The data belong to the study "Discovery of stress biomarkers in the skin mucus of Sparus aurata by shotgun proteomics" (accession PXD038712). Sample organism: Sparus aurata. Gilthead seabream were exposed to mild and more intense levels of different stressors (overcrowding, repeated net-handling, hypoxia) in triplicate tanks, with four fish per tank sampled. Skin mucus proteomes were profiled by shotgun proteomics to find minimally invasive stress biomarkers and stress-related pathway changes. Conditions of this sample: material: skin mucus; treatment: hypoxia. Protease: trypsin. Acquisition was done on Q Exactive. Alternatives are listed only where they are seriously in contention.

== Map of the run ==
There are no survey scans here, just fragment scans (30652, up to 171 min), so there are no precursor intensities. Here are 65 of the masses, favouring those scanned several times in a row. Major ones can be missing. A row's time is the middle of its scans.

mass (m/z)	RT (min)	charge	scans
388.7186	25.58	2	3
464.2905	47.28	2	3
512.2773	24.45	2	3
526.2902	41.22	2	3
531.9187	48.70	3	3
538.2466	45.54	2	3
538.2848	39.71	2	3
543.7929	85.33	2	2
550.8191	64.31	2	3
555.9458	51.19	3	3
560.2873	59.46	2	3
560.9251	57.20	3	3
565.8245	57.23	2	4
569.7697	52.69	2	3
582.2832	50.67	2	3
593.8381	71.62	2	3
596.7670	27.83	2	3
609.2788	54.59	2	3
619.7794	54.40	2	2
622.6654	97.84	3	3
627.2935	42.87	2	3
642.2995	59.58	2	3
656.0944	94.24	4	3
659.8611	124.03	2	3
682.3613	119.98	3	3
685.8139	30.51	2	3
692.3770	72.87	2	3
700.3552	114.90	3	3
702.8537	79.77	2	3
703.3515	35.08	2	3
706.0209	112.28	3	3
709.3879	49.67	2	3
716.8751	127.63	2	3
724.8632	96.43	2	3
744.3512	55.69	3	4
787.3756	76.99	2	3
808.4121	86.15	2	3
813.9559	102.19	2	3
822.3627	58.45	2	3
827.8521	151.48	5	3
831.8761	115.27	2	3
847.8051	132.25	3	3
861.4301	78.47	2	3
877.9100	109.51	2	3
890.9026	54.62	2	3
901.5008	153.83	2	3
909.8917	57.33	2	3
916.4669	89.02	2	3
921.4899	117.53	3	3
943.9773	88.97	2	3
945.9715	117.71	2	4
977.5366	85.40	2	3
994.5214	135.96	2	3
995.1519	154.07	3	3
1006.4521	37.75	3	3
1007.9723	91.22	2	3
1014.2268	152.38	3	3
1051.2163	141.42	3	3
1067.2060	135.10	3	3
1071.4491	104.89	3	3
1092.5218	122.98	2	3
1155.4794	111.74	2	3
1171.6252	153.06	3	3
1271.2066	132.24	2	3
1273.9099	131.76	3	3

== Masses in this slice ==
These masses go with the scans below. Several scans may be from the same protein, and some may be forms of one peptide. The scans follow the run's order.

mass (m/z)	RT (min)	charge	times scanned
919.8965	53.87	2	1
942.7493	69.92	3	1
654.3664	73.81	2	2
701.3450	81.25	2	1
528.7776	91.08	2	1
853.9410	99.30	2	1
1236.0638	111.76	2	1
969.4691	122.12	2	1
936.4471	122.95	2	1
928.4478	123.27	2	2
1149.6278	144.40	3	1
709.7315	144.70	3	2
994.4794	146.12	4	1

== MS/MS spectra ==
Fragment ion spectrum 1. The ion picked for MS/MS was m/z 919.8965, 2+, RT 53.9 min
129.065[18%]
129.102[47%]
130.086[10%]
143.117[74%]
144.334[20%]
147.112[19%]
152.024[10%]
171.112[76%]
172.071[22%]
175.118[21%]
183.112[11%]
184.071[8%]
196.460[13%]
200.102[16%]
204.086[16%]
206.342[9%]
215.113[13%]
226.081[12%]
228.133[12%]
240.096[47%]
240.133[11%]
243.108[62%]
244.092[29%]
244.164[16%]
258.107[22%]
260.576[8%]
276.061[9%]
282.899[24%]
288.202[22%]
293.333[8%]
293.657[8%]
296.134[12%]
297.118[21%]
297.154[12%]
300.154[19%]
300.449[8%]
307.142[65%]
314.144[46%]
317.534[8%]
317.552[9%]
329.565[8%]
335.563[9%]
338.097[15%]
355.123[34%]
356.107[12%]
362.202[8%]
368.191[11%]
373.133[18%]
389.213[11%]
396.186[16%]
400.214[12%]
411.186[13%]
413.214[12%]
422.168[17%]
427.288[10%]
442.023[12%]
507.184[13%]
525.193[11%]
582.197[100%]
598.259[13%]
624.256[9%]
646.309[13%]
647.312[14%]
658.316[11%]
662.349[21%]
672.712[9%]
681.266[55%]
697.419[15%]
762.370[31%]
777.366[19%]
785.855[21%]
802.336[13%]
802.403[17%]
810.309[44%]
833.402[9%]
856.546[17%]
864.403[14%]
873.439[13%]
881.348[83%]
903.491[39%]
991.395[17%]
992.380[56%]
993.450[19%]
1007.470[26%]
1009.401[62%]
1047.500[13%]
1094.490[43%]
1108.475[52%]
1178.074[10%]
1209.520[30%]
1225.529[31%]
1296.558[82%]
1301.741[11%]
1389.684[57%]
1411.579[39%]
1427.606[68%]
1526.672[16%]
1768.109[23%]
Candidates, best first: {"GLEQDSTVQAEVC[Carbamidomethyl]DC[Carbamidomethyl]K": "near certain, 99%"}
Protein: Cadherin-1 (CDH1, A0A0E3DBY0)
Fragment annotation:
129.102 y1-H2O
130.086 y1-NH3
143.117 a2
147.112 y1
171.112 b2
300.154 b3
307.142 y2
355.123 EQD-H2O internal
373.133 EQD internal
400.214 TVQA internal
411.186 b4-NH3
422.168 y3
582.197 y4
681.266 y5
810.309 y6
881.348 y7
991.395 y8-H2O
992.380 y8-NH3
1009.401 y8
1108.475 y9
1209.520 y10
1296.558 y11
1411.579 y12
Probably co-isolated: NGAAVMAMTESDGATASQK (2+, m/z 920.41): b2 172.071, b3 243.108, b4 314.144, y3 362.202, b5 413.214, y8 777.366, y9 864.403, y10 993.450, y11 1094.490, y12 1225.529, y14 1427.606, y15 1526.672

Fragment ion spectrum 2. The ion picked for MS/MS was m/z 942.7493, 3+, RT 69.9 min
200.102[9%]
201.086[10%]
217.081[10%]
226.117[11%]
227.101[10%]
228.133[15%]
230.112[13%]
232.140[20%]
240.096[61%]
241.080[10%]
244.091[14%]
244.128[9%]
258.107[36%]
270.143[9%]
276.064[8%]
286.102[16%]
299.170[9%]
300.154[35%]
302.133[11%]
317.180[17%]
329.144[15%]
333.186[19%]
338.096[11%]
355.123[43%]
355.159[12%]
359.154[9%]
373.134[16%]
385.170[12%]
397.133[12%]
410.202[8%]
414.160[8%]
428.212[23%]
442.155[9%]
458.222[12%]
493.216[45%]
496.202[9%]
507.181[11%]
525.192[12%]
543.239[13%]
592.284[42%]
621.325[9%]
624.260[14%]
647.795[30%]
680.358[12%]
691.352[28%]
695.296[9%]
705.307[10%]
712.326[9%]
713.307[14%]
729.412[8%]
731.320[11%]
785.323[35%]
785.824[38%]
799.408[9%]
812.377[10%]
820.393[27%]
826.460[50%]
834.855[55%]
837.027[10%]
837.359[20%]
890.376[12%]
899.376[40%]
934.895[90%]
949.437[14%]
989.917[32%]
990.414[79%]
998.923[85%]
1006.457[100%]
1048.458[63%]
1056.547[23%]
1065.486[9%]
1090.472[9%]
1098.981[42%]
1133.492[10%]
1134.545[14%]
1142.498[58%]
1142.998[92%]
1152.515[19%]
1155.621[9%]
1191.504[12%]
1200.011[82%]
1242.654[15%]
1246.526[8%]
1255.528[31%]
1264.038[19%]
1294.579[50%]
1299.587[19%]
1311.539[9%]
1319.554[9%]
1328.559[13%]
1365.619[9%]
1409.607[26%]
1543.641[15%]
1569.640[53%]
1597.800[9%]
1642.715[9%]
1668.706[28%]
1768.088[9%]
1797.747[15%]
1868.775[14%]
Relative to scan 1, this peptide measures about 987.45 Da heavier. Recurring here: scan 1's b3. Shifted by that mass: that scan's y1 to 1134.545 (y10 here), y2 to 1294.579 (y11 here), y3 to 1409.607 (y12 here), y4 to 1569.640 (y13 here), y5 to 1668.706 (y14 here).
Candidates, best first: {"GLEQDSTVQAEVC[Carbamidomethyl]DC[Carbamidomethyl]KGEEVVC[Carbamidomethyl]TGR": "near certain, 99%"}
Protein: Cadherin-1 (CDH1, A0A0E3DBY0)
Fragment annotation:
200.102 QA internal
201.086 AE internal
228.133 VQ internal
230.112 EQ-CO internal
232.140 y2
240.096 EQ-H2O internal
244.091 QD internal
258.107 EQ internal
276.064 C[Carbamidomethyl]D internal
299.170 VQA internal
300.154 b3
329.144 QAE internal
333.186 y3
355.123 EQD-H2O internal
373.134 EQD internal
410.202 b4-H2O
428.212 b4
493.216 y4
543.239 b5
592.284 y5
647.795 y11^2
691.352 y6
705.307 y12^2
713.307 b7-H2O
731.320 b7
785.323 y13^2
785.824 y13^2 M+1
812.377 b8-H2O
820.393 y7
834.855 y14^2
890.376 y15-H2O^2
899.376 y15^2
934.895 y16^2
949.437 y8
989.917 y17-H2O^2
990.414 y17-NH3^2
998.923 y17^2
1006.457 y9
1048.458 y18^2
1090.472 y19-NH3^2
1098.981 y19^2
1133.492 y20-H2O^2
1134.545 y10
1142.498 y20^2
1142.998 y20^2 M+1
1191.504 y21-NH3^2
1200.011 y21^2
1255.528 y22-NH3^2
1264.038 y22^2
1294.579 y11
1319.554 y23-H2O^2
1328.559 y23^2
1409.607 y12
1569.640 y13
1668.706 y14
1797.747 y15
1868.775 y16

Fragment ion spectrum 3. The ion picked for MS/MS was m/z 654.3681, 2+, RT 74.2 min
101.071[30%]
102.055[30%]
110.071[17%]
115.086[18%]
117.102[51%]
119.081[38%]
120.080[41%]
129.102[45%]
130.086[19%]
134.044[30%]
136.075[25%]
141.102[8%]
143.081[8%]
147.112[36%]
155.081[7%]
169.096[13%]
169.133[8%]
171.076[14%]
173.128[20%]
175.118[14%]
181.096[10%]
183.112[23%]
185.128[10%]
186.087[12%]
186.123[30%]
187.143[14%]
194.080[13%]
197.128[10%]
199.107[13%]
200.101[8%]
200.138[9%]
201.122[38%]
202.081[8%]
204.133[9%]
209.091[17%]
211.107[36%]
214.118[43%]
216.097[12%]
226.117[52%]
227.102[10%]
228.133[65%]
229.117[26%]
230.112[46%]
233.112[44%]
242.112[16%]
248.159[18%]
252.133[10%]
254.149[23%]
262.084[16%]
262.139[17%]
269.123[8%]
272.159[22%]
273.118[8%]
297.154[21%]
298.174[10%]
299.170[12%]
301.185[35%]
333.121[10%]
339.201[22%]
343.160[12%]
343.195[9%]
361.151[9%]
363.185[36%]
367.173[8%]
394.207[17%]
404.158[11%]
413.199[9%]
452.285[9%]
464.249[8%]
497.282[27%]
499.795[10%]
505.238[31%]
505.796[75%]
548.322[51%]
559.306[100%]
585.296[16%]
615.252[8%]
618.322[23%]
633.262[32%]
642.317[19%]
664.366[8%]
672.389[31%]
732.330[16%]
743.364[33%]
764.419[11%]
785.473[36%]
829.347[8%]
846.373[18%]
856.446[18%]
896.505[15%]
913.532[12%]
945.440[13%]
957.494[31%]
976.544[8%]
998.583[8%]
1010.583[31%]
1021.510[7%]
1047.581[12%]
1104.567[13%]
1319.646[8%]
Candidates, best first: {"EPAPQLLPVTDK": "very likely, 90%"}
Protein: Cadherin-1 (CDH1, A0A0E3DBY0)
Fragment annotation:
101.071 Imm-Q
102.055 a1
129.102 y1-H2O
130.086 y1-NH3
147.112 y1
199.107 a2
209.091 b2-H2O
227.102 b2
262.139 y2
297.154 APQ internal
298.174 PVT internal
339.201 PQL internal
363.185 y3
394.207 PAPQ internal
413.199 PVTD internal
452.285 PQLL internal
497.282 y9-NH3^2
505.238 b5-H2O
505.796 y9^2
559.306 y5
618.322 b6-H2O
672.389 y6
785.473 y7
896.505 y8-NH3
913.532 y8
1010.583 y9

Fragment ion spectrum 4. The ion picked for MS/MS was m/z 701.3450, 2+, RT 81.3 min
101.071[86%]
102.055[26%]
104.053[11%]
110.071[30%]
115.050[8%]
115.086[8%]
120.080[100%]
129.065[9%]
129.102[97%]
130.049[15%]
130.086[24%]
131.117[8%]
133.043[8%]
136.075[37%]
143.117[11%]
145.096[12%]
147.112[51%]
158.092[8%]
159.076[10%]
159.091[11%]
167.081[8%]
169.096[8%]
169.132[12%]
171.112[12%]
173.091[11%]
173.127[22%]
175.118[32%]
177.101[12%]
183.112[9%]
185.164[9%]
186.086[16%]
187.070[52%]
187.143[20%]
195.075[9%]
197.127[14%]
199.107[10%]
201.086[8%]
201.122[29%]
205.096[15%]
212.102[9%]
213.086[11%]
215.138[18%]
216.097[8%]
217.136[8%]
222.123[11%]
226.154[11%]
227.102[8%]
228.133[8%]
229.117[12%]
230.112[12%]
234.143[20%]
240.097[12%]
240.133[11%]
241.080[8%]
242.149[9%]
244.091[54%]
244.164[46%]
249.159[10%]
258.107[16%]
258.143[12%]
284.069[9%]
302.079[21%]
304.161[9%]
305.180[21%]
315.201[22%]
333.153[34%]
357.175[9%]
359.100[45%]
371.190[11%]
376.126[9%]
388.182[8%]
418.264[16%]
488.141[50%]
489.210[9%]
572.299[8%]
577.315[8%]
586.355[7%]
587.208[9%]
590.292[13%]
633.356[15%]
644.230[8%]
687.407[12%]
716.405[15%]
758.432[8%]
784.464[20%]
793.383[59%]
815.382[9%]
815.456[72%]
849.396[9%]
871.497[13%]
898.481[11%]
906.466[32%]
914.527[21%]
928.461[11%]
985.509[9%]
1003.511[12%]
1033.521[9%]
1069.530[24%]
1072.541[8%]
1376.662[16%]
Candidates, best first: {"FGQYLC[Carbamidomethyl]SQLASK": "near certain, 99%"}
Protein: Conserved oligomeric Golgi complex subunit 4 (COG4, A0A671UC72)
Fragment annotation:
101.071 Imm-Q
120.080 Imm-F
129.102 y1-H2O
130.086 y1-NH3
133.043 Imm-C(cam)
136.075 Imm-Y
147.112 y1
177.101 a2
205.096 b2
234.143 y2
305.180 y3
333.153 b3
376.126 C[Carbamidomethyl]SQ internal
418.264 y4
489.210 LC[Carbamidomethyl]SQ internal
590.292 y10-H2O^2
633.356 y6
793.383 y7
906.466 y8
1069.530 y9

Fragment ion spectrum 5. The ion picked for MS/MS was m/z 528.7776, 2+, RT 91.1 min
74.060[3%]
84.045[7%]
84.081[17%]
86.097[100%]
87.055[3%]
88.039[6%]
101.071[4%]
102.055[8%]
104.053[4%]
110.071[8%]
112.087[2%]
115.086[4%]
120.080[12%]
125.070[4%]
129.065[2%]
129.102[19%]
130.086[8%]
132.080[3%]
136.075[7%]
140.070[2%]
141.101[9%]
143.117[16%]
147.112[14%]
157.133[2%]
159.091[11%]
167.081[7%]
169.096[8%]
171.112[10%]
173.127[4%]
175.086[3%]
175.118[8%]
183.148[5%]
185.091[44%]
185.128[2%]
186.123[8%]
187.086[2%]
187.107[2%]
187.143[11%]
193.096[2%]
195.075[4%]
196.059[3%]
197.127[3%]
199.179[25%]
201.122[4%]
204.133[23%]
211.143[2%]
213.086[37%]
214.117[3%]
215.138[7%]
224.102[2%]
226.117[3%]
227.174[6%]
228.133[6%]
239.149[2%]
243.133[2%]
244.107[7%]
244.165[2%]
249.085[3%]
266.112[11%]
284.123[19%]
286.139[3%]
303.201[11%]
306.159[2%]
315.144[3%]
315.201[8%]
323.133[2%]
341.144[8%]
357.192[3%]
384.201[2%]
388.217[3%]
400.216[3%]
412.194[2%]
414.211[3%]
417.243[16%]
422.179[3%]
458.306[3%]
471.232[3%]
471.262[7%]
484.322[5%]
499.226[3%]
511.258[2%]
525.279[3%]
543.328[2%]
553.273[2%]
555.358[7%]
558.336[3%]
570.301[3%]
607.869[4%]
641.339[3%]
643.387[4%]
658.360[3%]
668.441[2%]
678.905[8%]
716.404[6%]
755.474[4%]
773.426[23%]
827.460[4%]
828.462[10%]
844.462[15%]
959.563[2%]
Candidates, best first: {"DPAGWLNVGK": "near certain, 99%"}
Protein: Cadherin-1 (CDH1, A0A0E3DBY0)
Fragment annotation:
84.081 Imm-K-NH3
86.097 Imm-L/I
87.055 Imm-N
88.039 a1
101.071 AG-CO internal
129.065 AG internal
129.102 y1-H2O
130.086 y1-NH3
141.101 PA-CO internal
147.112 y1
159.091 Imm-W
169.096 PA internal
185.091 a2
186.123 y2-H2O
187.107 y2-NH3
195.075 b2-H2O
204.133 y2
213.086 b2
214.117 NV internal
226.117 PAG internal
228.133 LN internal
244.107 GW internal
266.112 b3-H2O
284.123 b3
303.201 y3
315.144 AGW internal
323.133 b4-H2O
341.144 b4
357.192 GWL internal
400.216 y4-NH3
412.194 PAGW internal
414.211 WLN internal
417.243 y4
471.232 GWLN internal
471.262 y9^2
525.279 PAGWL internal
716.404 y6
773.426 y7
844.462 y8

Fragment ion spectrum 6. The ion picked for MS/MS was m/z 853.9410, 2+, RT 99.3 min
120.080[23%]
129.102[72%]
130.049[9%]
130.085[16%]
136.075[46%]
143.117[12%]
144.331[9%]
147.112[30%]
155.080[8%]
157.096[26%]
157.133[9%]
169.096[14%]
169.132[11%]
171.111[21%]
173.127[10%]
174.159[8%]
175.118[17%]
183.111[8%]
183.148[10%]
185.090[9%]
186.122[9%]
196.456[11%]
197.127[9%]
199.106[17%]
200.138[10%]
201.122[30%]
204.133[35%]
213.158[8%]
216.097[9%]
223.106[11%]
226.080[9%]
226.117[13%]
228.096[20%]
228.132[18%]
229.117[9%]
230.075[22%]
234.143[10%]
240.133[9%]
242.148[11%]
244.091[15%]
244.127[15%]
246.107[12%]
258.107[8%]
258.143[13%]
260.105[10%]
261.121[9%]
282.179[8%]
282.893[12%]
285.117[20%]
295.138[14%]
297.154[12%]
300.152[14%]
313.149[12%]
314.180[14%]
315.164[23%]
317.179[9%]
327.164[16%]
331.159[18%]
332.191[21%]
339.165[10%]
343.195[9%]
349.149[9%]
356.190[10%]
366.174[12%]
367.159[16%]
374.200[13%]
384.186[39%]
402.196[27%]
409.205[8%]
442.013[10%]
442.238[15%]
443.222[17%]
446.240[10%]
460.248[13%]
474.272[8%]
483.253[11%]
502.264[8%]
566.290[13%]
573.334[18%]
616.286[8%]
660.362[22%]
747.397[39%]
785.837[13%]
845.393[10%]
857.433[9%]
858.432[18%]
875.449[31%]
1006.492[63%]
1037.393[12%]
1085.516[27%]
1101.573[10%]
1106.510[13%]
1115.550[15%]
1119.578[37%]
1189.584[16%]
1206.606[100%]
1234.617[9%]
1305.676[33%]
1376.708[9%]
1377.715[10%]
Candidates, best first: {"GVSSAVSLMQSSLQQGK": "near certain, 99%"}
Protein: Conserved oligomeric Golgi complex subunit 4 (COG4, A0A671UC72)
Fragment annotation:
129.102 a2
130.085 y1-NH3
143.117 AV-CO internal
147.112 y1
157.096 b2
171.111 AV internal
173.127 SL-CO internal
183.111 SL-H2O internal
186.122 y2-H2O
201.122 SL internal
204.133 y2
216.097 QS internal
226.117 b3-H2O
228.096 SSA-H2O internal
240.133 SAV-H2O internal
242.148 LQ internal
244.127 b3
246.107 SSA internal
258.143 SAV internal
260.105 MQ internal
313.149 b4-H2O
314.180 y3-H2O
315.164 y3-NH3
331.159 b4
332.191 y3
374.200 a5
384.186 b5-H2O
402.196 b5
442.238 y4-H2O
443.222 y4-NH3
460.248 y4
483.253 b6-H2O
573.334 y5
660.362 y6
747.397 y7
858.432 y8-NH3
875.449 y8
1006.492 y9
1101.573 y10-H2O
1119.578 y10
1189.584 y11-NH3
1206.606 y11
1305.676 y12
1376.708 y13
1377.715 y13 M+1

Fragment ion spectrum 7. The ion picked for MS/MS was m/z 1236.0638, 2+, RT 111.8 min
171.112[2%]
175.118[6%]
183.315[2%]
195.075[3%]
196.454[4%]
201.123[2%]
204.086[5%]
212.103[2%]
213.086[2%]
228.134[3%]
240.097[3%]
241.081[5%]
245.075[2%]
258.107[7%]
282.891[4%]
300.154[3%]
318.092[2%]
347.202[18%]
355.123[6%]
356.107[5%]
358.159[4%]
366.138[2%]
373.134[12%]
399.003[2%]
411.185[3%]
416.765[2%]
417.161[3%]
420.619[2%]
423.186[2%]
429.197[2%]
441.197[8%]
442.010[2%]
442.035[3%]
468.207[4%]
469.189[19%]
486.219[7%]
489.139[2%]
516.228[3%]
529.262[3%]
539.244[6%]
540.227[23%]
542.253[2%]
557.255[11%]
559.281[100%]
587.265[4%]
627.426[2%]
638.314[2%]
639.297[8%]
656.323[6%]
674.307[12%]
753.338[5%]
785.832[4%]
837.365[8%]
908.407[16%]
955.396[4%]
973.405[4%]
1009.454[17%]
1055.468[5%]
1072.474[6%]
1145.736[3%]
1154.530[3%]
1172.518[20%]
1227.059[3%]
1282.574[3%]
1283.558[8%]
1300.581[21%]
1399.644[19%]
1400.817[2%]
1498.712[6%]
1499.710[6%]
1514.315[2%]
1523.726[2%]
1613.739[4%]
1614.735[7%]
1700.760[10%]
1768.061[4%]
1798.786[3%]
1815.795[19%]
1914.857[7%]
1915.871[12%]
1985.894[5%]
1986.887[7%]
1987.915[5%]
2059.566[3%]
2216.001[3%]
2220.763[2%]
Candidates, best first: {"QEDLAVDSDVVQYTAYDPDTAR": "near certain, 99%"}
Protein: Cadherin-1 (CDH1, A0A0E3DBY0)
Fragment annotation:
171.112 AV internal
175.118 y1
213.086 DP internal
228.134 VQ internal
240.097 b2-H2O
241.081 b2-NH3
245.075 ED internal
258.107 b2
300.154 DLA internal
318.092 DSD internal
347.202 y3
355.123 b3-H2O
356.107 b3-NH3
358.159 EDL internal
373.134 b3
417.161 VDSD internal
429.197 EDLA internal
468.207 b4-H2O
469.189 b4-NH3
486.219 b4
529.262 a5
539.244 b5-H2O
540.227 b5-NH3
542.253 y5-NH3
557.255 b5
559.281 y5
638.314 b6-H2O
639.297 b6-NH3
656.323 b6
674.307 y6
753.338 b7-H2O
837.365 y7
908.407 y8
955.396 b9-H2O
973.405 b9
1009.454 y9
1072.474 b10
1172.518 y10
1227.059 p-H2O^2
1282.574 b12-NH3
1283.558 y11-NH3
1300.581 y11
1399.644 y12
1498.712 y13
1499.710 y13 M+1
1613.739 y14
1614.735 y14 M+1
1700.760 y15
1815.795 y16
1914.857 y17
1915.871 y17 M+1
1985.894 y18
1986.887 y18 M+1

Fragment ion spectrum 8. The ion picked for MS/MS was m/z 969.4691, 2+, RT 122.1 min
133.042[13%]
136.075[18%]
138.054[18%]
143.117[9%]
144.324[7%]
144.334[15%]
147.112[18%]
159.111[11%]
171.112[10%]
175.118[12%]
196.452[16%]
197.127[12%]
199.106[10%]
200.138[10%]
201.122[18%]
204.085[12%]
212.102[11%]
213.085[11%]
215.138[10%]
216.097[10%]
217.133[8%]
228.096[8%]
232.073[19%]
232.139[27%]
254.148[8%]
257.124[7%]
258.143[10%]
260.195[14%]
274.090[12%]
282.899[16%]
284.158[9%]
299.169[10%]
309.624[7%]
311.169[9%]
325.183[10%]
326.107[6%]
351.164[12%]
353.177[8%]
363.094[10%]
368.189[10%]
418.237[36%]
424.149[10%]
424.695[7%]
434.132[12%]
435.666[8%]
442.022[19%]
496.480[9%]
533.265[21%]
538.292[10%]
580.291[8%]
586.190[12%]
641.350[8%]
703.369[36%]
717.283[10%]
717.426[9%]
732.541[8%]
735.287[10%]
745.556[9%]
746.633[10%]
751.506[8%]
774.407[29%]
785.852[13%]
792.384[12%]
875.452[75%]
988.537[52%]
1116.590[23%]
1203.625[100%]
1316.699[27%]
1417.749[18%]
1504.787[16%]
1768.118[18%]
Candidates, best first: {"AC[Carbamidomethyl]SDSTLSQITAGLDSVGR": "near certain, 99%"}
Protein: Guanine nucleotide binding protein (G protein), beta polypeptide 4b (GNB4, A0A671UT31)
Fragment annotation:
133.042 Imm-C(cam)
143.117 GL-CO internal
171.112 GL internal
175.118 y1
197.127 TL-H2O internal
201.122 LS internal
215.138 TL internal
216.097 SQ internal
232.073 b2
232.139 y2
363.094 C[Carbamidomethyl]SD internal
418.237 y4
434.132 b4
533.265 y5
703.369 y7
717.283 b7-H2O
735.287 b7
774.407 y8
875.452 y9
988.537 y10
1116.590 y11
1203.625 y12
1316.699 y13
1417.749 y14
1504.787 y15

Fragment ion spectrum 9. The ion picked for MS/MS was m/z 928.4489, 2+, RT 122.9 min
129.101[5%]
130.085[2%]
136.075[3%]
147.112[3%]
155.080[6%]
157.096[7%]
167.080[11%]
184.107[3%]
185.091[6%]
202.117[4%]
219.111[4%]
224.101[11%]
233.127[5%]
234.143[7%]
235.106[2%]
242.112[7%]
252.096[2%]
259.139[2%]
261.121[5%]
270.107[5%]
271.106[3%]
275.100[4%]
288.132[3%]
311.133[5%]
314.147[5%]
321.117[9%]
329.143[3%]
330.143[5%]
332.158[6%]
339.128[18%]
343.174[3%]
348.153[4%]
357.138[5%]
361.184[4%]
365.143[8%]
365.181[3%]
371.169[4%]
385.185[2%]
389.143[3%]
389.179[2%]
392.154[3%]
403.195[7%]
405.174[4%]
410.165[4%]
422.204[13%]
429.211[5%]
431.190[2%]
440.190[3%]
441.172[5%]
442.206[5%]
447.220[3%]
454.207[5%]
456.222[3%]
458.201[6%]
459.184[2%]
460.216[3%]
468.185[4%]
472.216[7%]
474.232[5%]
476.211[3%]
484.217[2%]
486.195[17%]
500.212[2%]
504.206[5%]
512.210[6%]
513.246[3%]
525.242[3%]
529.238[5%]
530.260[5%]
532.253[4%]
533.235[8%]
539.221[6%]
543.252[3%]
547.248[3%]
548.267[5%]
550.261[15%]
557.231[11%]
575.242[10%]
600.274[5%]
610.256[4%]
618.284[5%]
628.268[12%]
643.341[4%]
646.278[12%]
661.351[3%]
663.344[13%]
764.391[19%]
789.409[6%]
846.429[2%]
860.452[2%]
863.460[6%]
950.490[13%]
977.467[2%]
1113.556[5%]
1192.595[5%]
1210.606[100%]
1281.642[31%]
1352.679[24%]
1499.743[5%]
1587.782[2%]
Candidates, best first: {"DGPSFAAPYSVTLQGMSK": "near certain, 99%"}
Protein: Cadherin-1 (CDH1, A0A0E3DBY0)
Fragment annotation:
129.101 y1-H2O
130.085 y1-NH3
136.075 Imm-Y
147.112 y1
155.080 GP internal
157.096 PS-CO internal
167.080 PS-H2O internal
185.091 PS internal
219.111 FA internal
233.127 PY-CO internal
234.143 y2
235.106 SF internal
242.112 a3
252.096 b3-H2O
261.121 PY internal
270.107 b3
314.147 PSF-H2O internal
329.143 a4
332.158 PSF internal
339.128 b4-H2O
348.153 y3-NH3
357.138 b4
365.181 y3
389.179 GPSF internal
403.195 PSFA internal
405.174 y4-NH3
422.204 y4
447.220 PYSV internal
474.232 PSFAA internal
476.211 a5
486.195 b5-H2O
504.206 b5
532.253 y5-H2O
533.235 y5-NH3
547.248 a6
548.267 PYSVT internal
550.261 y5
557.231 b6-H2O
575.242 b6
618.284 a7
628.268 b7-H2O
646.278 b7
661.351 PYSVTL internal
663.344 y6
764.391 y7
846.429 y8-NH3
863.460 y8
950.490 y9
1113.556 y10
1192.595 y11-H2O
1210.606 y11
1281.642 y12
1352.679 y13
1499.743 y14

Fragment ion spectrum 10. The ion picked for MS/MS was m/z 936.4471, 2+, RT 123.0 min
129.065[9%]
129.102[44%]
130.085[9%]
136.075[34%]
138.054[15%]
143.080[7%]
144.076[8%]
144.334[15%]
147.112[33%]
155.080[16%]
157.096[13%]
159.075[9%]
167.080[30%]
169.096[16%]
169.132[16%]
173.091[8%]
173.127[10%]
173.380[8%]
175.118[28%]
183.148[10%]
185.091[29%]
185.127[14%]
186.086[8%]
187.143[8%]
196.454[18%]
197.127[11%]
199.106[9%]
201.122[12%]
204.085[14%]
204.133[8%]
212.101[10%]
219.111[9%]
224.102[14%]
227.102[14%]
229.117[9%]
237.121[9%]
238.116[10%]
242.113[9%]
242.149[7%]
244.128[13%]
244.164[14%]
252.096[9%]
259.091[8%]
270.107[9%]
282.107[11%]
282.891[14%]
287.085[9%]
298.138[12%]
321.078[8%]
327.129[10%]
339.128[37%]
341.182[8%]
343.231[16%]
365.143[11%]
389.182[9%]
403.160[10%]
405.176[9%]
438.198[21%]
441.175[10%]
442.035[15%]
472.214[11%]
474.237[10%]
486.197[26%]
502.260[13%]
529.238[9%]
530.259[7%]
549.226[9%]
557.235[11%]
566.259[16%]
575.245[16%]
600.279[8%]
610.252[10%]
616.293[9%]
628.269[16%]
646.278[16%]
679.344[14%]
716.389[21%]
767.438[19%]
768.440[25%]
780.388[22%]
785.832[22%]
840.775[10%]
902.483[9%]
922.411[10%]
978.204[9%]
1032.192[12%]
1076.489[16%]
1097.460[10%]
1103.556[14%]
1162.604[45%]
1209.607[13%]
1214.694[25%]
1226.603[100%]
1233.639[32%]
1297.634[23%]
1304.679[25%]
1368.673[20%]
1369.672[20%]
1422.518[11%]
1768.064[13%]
Relative to scan 9, this peptide measures about 16.00 Da heavier. The peaks in common include that scan's b3, b6, b7 and y1. Moved by the same mass: scan 9's y4 to 438.198, y5 to 566.259, y6 to 679.344, y7 to 780.388, y11 to 1226.603.
Candidates, best first: {"DGPSFAAPYSVTLQGM[Oxidation]SK": "near certain, 99%"}
Protein: Cadherin-1 (CDH1, A0A0E3DBY0)
Fragment annotation:
129.102 y1-H2O
130.085 y1-NH3
136.075 Imm-Y
147.112 y1
242.113 a3
252.096 b3-H2O
270.107 b3
339.128 b4-H2O
389.182 GPSF internal
438.198 y4
486.197 b5-H2O
502.260 y5-CH4SO
549.226 y5-NH3
557.235 b6-H2O
566.259 y5
575.245 b6
628.269 b7-H2O
646.278 b7
679.344 y6
716.389 y7-CH4SO
780.388 y7
902.483 y9-CH4SO
1162.604 y11-CH4SO
1226.603 y11
1233.639 y12-CH4SO
1297.634 y12
1304.679 y13-CH4SO
1368.673 y13
1369.672 y13 M+1

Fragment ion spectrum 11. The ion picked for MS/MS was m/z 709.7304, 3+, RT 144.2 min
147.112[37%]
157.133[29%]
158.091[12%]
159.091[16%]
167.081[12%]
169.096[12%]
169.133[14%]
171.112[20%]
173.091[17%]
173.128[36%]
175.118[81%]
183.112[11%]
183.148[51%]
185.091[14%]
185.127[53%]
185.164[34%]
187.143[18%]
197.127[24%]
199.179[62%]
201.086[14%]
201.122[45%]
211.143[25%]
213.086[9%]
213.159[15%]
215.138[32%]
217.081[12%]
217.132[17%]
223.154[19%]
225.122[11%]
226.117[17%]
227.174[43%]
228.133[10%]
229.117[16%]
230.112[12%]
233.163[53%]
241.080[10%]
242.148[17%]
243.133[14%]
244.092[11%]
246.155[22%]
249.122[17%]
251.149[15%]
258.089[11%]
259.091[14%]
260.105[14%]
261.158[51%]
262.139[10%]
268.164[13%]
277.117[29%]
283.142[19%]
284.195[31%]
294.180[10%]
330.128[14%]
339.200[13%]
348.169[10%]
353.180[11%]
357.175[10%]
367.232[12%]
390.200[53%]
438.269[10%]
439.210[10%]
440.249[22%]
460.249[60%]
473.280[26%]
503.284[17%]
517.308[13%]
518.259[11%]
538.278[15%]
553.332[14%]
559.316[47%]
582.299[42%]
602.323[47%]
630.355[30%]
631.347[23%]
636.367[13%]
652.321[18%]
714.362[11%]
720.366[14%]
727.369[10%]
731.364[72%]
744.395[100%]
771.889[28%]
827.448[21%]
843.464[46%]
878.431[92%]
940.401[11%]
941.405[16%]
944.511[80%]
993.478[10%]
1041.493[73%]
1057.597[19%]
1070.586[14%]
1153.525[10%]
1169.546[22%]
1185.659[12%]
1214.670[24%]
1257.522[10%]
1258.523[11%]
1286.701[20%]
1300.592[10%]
Candidates, best first: {"LFEIQPITGAITVNAVGLDR": "near certain, 99%"}
Protein: Cadherin-1 (CDH1, A0A0E3DBY0)
Fragment annotation:
158.091 y1-NH3
175.118 y1
228.133 AVG internal
230.112 TGA internal
233.163 a2
242.148 GAI internal
261.158 b2
339.200 IQP internal
390.200 b3
440.249 QPIT internal
460.249 y4
503.284 b4
518.259 FEIQ internal
553.332 PITGAI internal
559.316 y5
630.355 y6
631.347 b5
727.369 y7-NH3
744.395 y7
843.464 y8
944.511 y9
1057.597 y10
1070.586 b10
1185.659 y12
1286.701 y13

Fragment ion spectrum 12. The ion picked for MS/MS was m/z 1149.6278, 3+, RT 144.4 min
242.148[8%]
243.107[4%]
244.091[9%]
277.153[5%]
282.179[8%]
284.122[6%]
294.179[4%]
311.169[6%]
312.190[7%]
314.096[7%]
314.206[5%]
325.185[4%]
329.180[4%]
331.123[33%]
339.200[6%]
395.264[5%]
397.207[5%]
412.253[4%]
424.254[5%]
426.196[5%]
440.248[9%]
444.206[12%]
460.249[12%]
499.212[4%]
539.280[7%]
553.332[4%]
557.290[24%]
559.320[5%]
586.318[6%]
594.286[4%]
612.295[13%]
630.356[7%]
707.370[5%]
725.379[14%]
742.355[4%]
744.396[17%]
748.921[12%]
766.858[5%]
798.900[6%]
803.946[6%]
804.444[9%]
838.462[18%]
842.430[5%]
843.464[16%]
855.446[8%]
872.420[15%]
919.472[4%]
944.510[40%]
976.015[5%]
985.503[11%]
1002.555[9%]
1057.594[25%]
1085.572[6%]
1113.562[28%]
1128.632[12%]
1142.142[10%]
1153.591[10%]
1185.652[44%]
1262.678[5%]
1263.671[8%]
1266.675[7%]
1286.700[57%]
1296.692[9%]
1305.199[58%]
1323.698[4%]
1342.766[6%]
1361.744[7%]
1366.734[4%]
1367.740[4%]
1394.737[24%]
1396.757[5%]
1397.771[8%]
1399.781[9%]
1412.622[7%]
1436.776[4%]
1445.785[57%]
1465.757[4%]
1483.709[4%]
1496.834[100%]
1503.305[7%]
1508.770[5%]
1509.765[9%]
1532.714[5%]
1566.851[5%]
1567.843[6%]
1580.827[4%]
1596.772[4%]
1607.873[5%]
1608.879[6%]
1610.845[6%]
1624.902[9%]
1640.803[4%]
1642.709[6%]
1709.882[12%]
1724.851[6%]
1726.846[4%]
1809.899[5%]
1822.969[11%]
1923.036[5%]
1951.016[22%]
Compared with scan 11, the neutral mass is about 1319.69 Da heavier. The peaks in common include that scan's y5, y6, y7, y8, y9, y10, y12 and y13. Moved by the same mass: scan 11's b2 to 1580.827 (b14 here), b3 to 1709.882 (b15 here), b4 to 1822.969 (b16 here), b5 to 1951.016 (b17 here).
Candidates, best first: {"ILSQDPALPNDRLFEIQPITGAITVNAVGLDR": "near certain, 99%"}
Protein: Cadherin-1 (CDH1, A0A0E3DBY0)
Fragment annotation:
242.148 IQ internal
244.091 QD internal
282.179 PAL internal
284.122 DPA internal
294.179 PIT-H2O internal
311.169 LSQ-H2O internal
312.190 PIT internal
314.206 b3
325.185 LPN internal
329.180 LSQ internal
331.123 SQD internal
339.200 IQP internal
397.207 DPAL internal
424.254 b4-H2O
440.248 QPIT internal
444.206 LSQD internal
460.249 y4
539.280 b5-H2O
553.332 PITGAI internal
557.290 b5
559.320 y5
630.356 y6
707.370 b7-H2O
725.379 b7
744.396 y7
748.921 y15^2
803.946 y16-H2O^2
804.444 y16-NH3^2
838.462 b8
843.464 y8
855.446 b15^2
944.510 y9
976.015 b17^2
1057.594 y10
1128.632 y11
1142.142 y21^2
1185.652 y12
1286.700 y13
1296.692 y24-NH3^2
1305.199 y24^2
1361.744 y25^2
1399.781 y14
1436.776 y27-H2O^2
1445.785 y27^2
1496.834 y15
1503.305 y28^2
1580.827 b14
1607.873 y16-NH3
1608.879 y16-NH3 M+1
1610.845 y30^2
1624.902 y16
1709.882 b15
1822.969 b16
1923.036 a17
1951.016 b17

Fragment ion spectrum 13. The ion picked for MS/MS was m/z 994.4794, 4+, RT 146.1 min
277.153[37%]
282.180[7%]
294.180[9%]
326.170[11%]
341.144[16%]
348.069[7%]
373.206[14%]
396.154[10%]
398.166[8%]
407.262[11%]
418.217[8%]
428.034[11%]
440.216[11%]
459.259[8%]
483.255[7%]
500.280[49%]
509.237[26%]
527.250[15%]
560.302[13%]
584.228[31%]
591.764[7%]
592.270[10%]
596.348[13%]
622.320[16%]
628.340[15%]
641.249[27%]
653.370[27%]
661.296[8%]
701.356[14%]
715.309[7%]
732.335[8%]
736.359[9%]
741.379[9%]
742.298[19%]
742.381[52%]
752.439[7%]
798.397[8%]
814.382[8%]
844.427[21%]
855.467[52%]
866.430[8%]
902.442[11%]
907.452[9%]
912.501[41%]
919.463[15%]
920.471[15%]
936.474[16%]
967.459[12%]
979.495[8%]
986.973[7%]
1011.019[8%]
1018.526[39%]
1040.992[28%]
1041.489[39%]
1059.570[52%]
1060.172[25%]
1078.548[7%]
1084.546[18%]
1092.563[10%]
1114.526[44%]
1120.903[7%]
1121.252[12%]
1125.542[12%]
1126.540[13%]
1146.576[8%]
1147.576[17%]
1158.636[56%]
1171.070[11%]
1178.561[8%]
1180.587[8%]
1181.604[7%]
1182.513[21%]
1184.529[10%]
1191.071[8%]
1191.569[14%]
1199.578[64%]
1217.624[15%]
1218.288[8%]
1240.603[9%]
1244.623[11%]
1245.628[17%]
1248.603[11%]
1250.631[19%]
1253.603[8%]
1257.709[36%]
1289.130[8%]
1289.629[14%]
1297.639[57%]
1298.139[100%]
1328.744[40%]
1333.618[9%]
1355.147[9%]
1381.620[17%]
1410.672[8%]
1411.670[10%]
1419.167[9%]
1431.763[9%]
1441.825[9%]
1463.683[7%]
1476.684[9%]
Candidates, best first: {"IYYSITGPGADQDPVGLFFMDRDNGNLYLNQPLDR": "near certain, 99%"}
Protein: Cadherin-1 (CDH1, A0A0E3DBY0)
Fragment annotation:
277.153 b2
326.170 PLD internal
341.144 QDP internal
440.216 b3
483.255 y4-NH3
500.280 y4
509.237 b4-H2O
527.250 b4
584.228 PGADQD internal
622.320 b5-H2O
628.340 y5
741.379 b6
742.381 y6
798.397 b7
844.427 y14^2
855.467 y7
967.459 y16^2
1018.526 y8
1040.992 y17^2
1041.489 y17^2 M+1
1114.526 y18^2
1171.070 y19^2
1191.071 y20-NH3^2
1191.569 y20-NH3^2 M+1
1199.578 y20^2
1240.603 y21-NH3^2
1289.130 y22-NH3^2
1289.629 y22-NH3^2 M+1
1297.639 y22^2
1298.139 y22^2 M+1
1355.147 y23^2
1381.620 b13
1410.672 y24-NH3^2
1476.684 y25^2

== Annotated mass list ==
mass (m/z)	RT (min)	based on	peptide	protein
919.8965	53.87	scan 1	GLEQDSTVQAEVC[Carbamidomethyl]DC[Carbamidomethyl]K	CDH1
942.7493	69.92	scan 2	GLEQDSTVQAEVC[Carbamidomethyl]DC[Carbamidomethyl]KGEEVVC[Carbamidomethyl]TGR	CDH1
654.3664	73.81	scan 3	EPAPQLLPVTDK	CDH1
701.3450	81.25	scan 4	FGQYLC[Carbamidomethyl]SQLASK	COG4
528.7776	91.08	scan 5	DPAGWLNVGK	CDH1
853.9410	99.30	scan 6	GVSSAVSLMQSSLQQGK	COG4
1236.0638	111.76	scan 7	QEDLAVDSDVVQYTAYDPDTAR	CDH1
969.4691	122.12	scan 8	AC[Carbamidomethyl]SDSTLSQITAGLDSVGR	GNB4
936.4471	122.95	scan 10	DGPSFAAPYSVTLQGM[Oxidation]SK	CDH1
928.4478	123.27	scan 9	DGPSFAAPYSVTLQGMSK	CDH1
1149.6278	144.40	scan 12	ILSQDPALPNDRLFEIQPITGAITVNAVGLDR	CDH1
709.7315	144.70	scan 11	LFEIQPITGAITVNAVGLDR	CDH1
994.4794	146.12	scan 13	IYYSITGPGADQDPVGLFFMDRDNGNLYLNQPLDR	CDH1

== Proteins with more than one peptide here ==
- Scans 1, 2, 3, 5, 7, 9, 10, 11, 12 and 13: 9 peptides of Cadherin-1 (CDH1, A0A0E3DBY0). These scans cover residues 212-246, 327-358, 520-541, 552-561, 629-658 and 696-720 of its 902 residues.
- Scans 4 and 6: 2 peptides of Conserved oligomeric Golgi complex subunit 4 (COG4, A0A671UC72). These scans cover residues 227-238 and 501-517 of its 773 residues.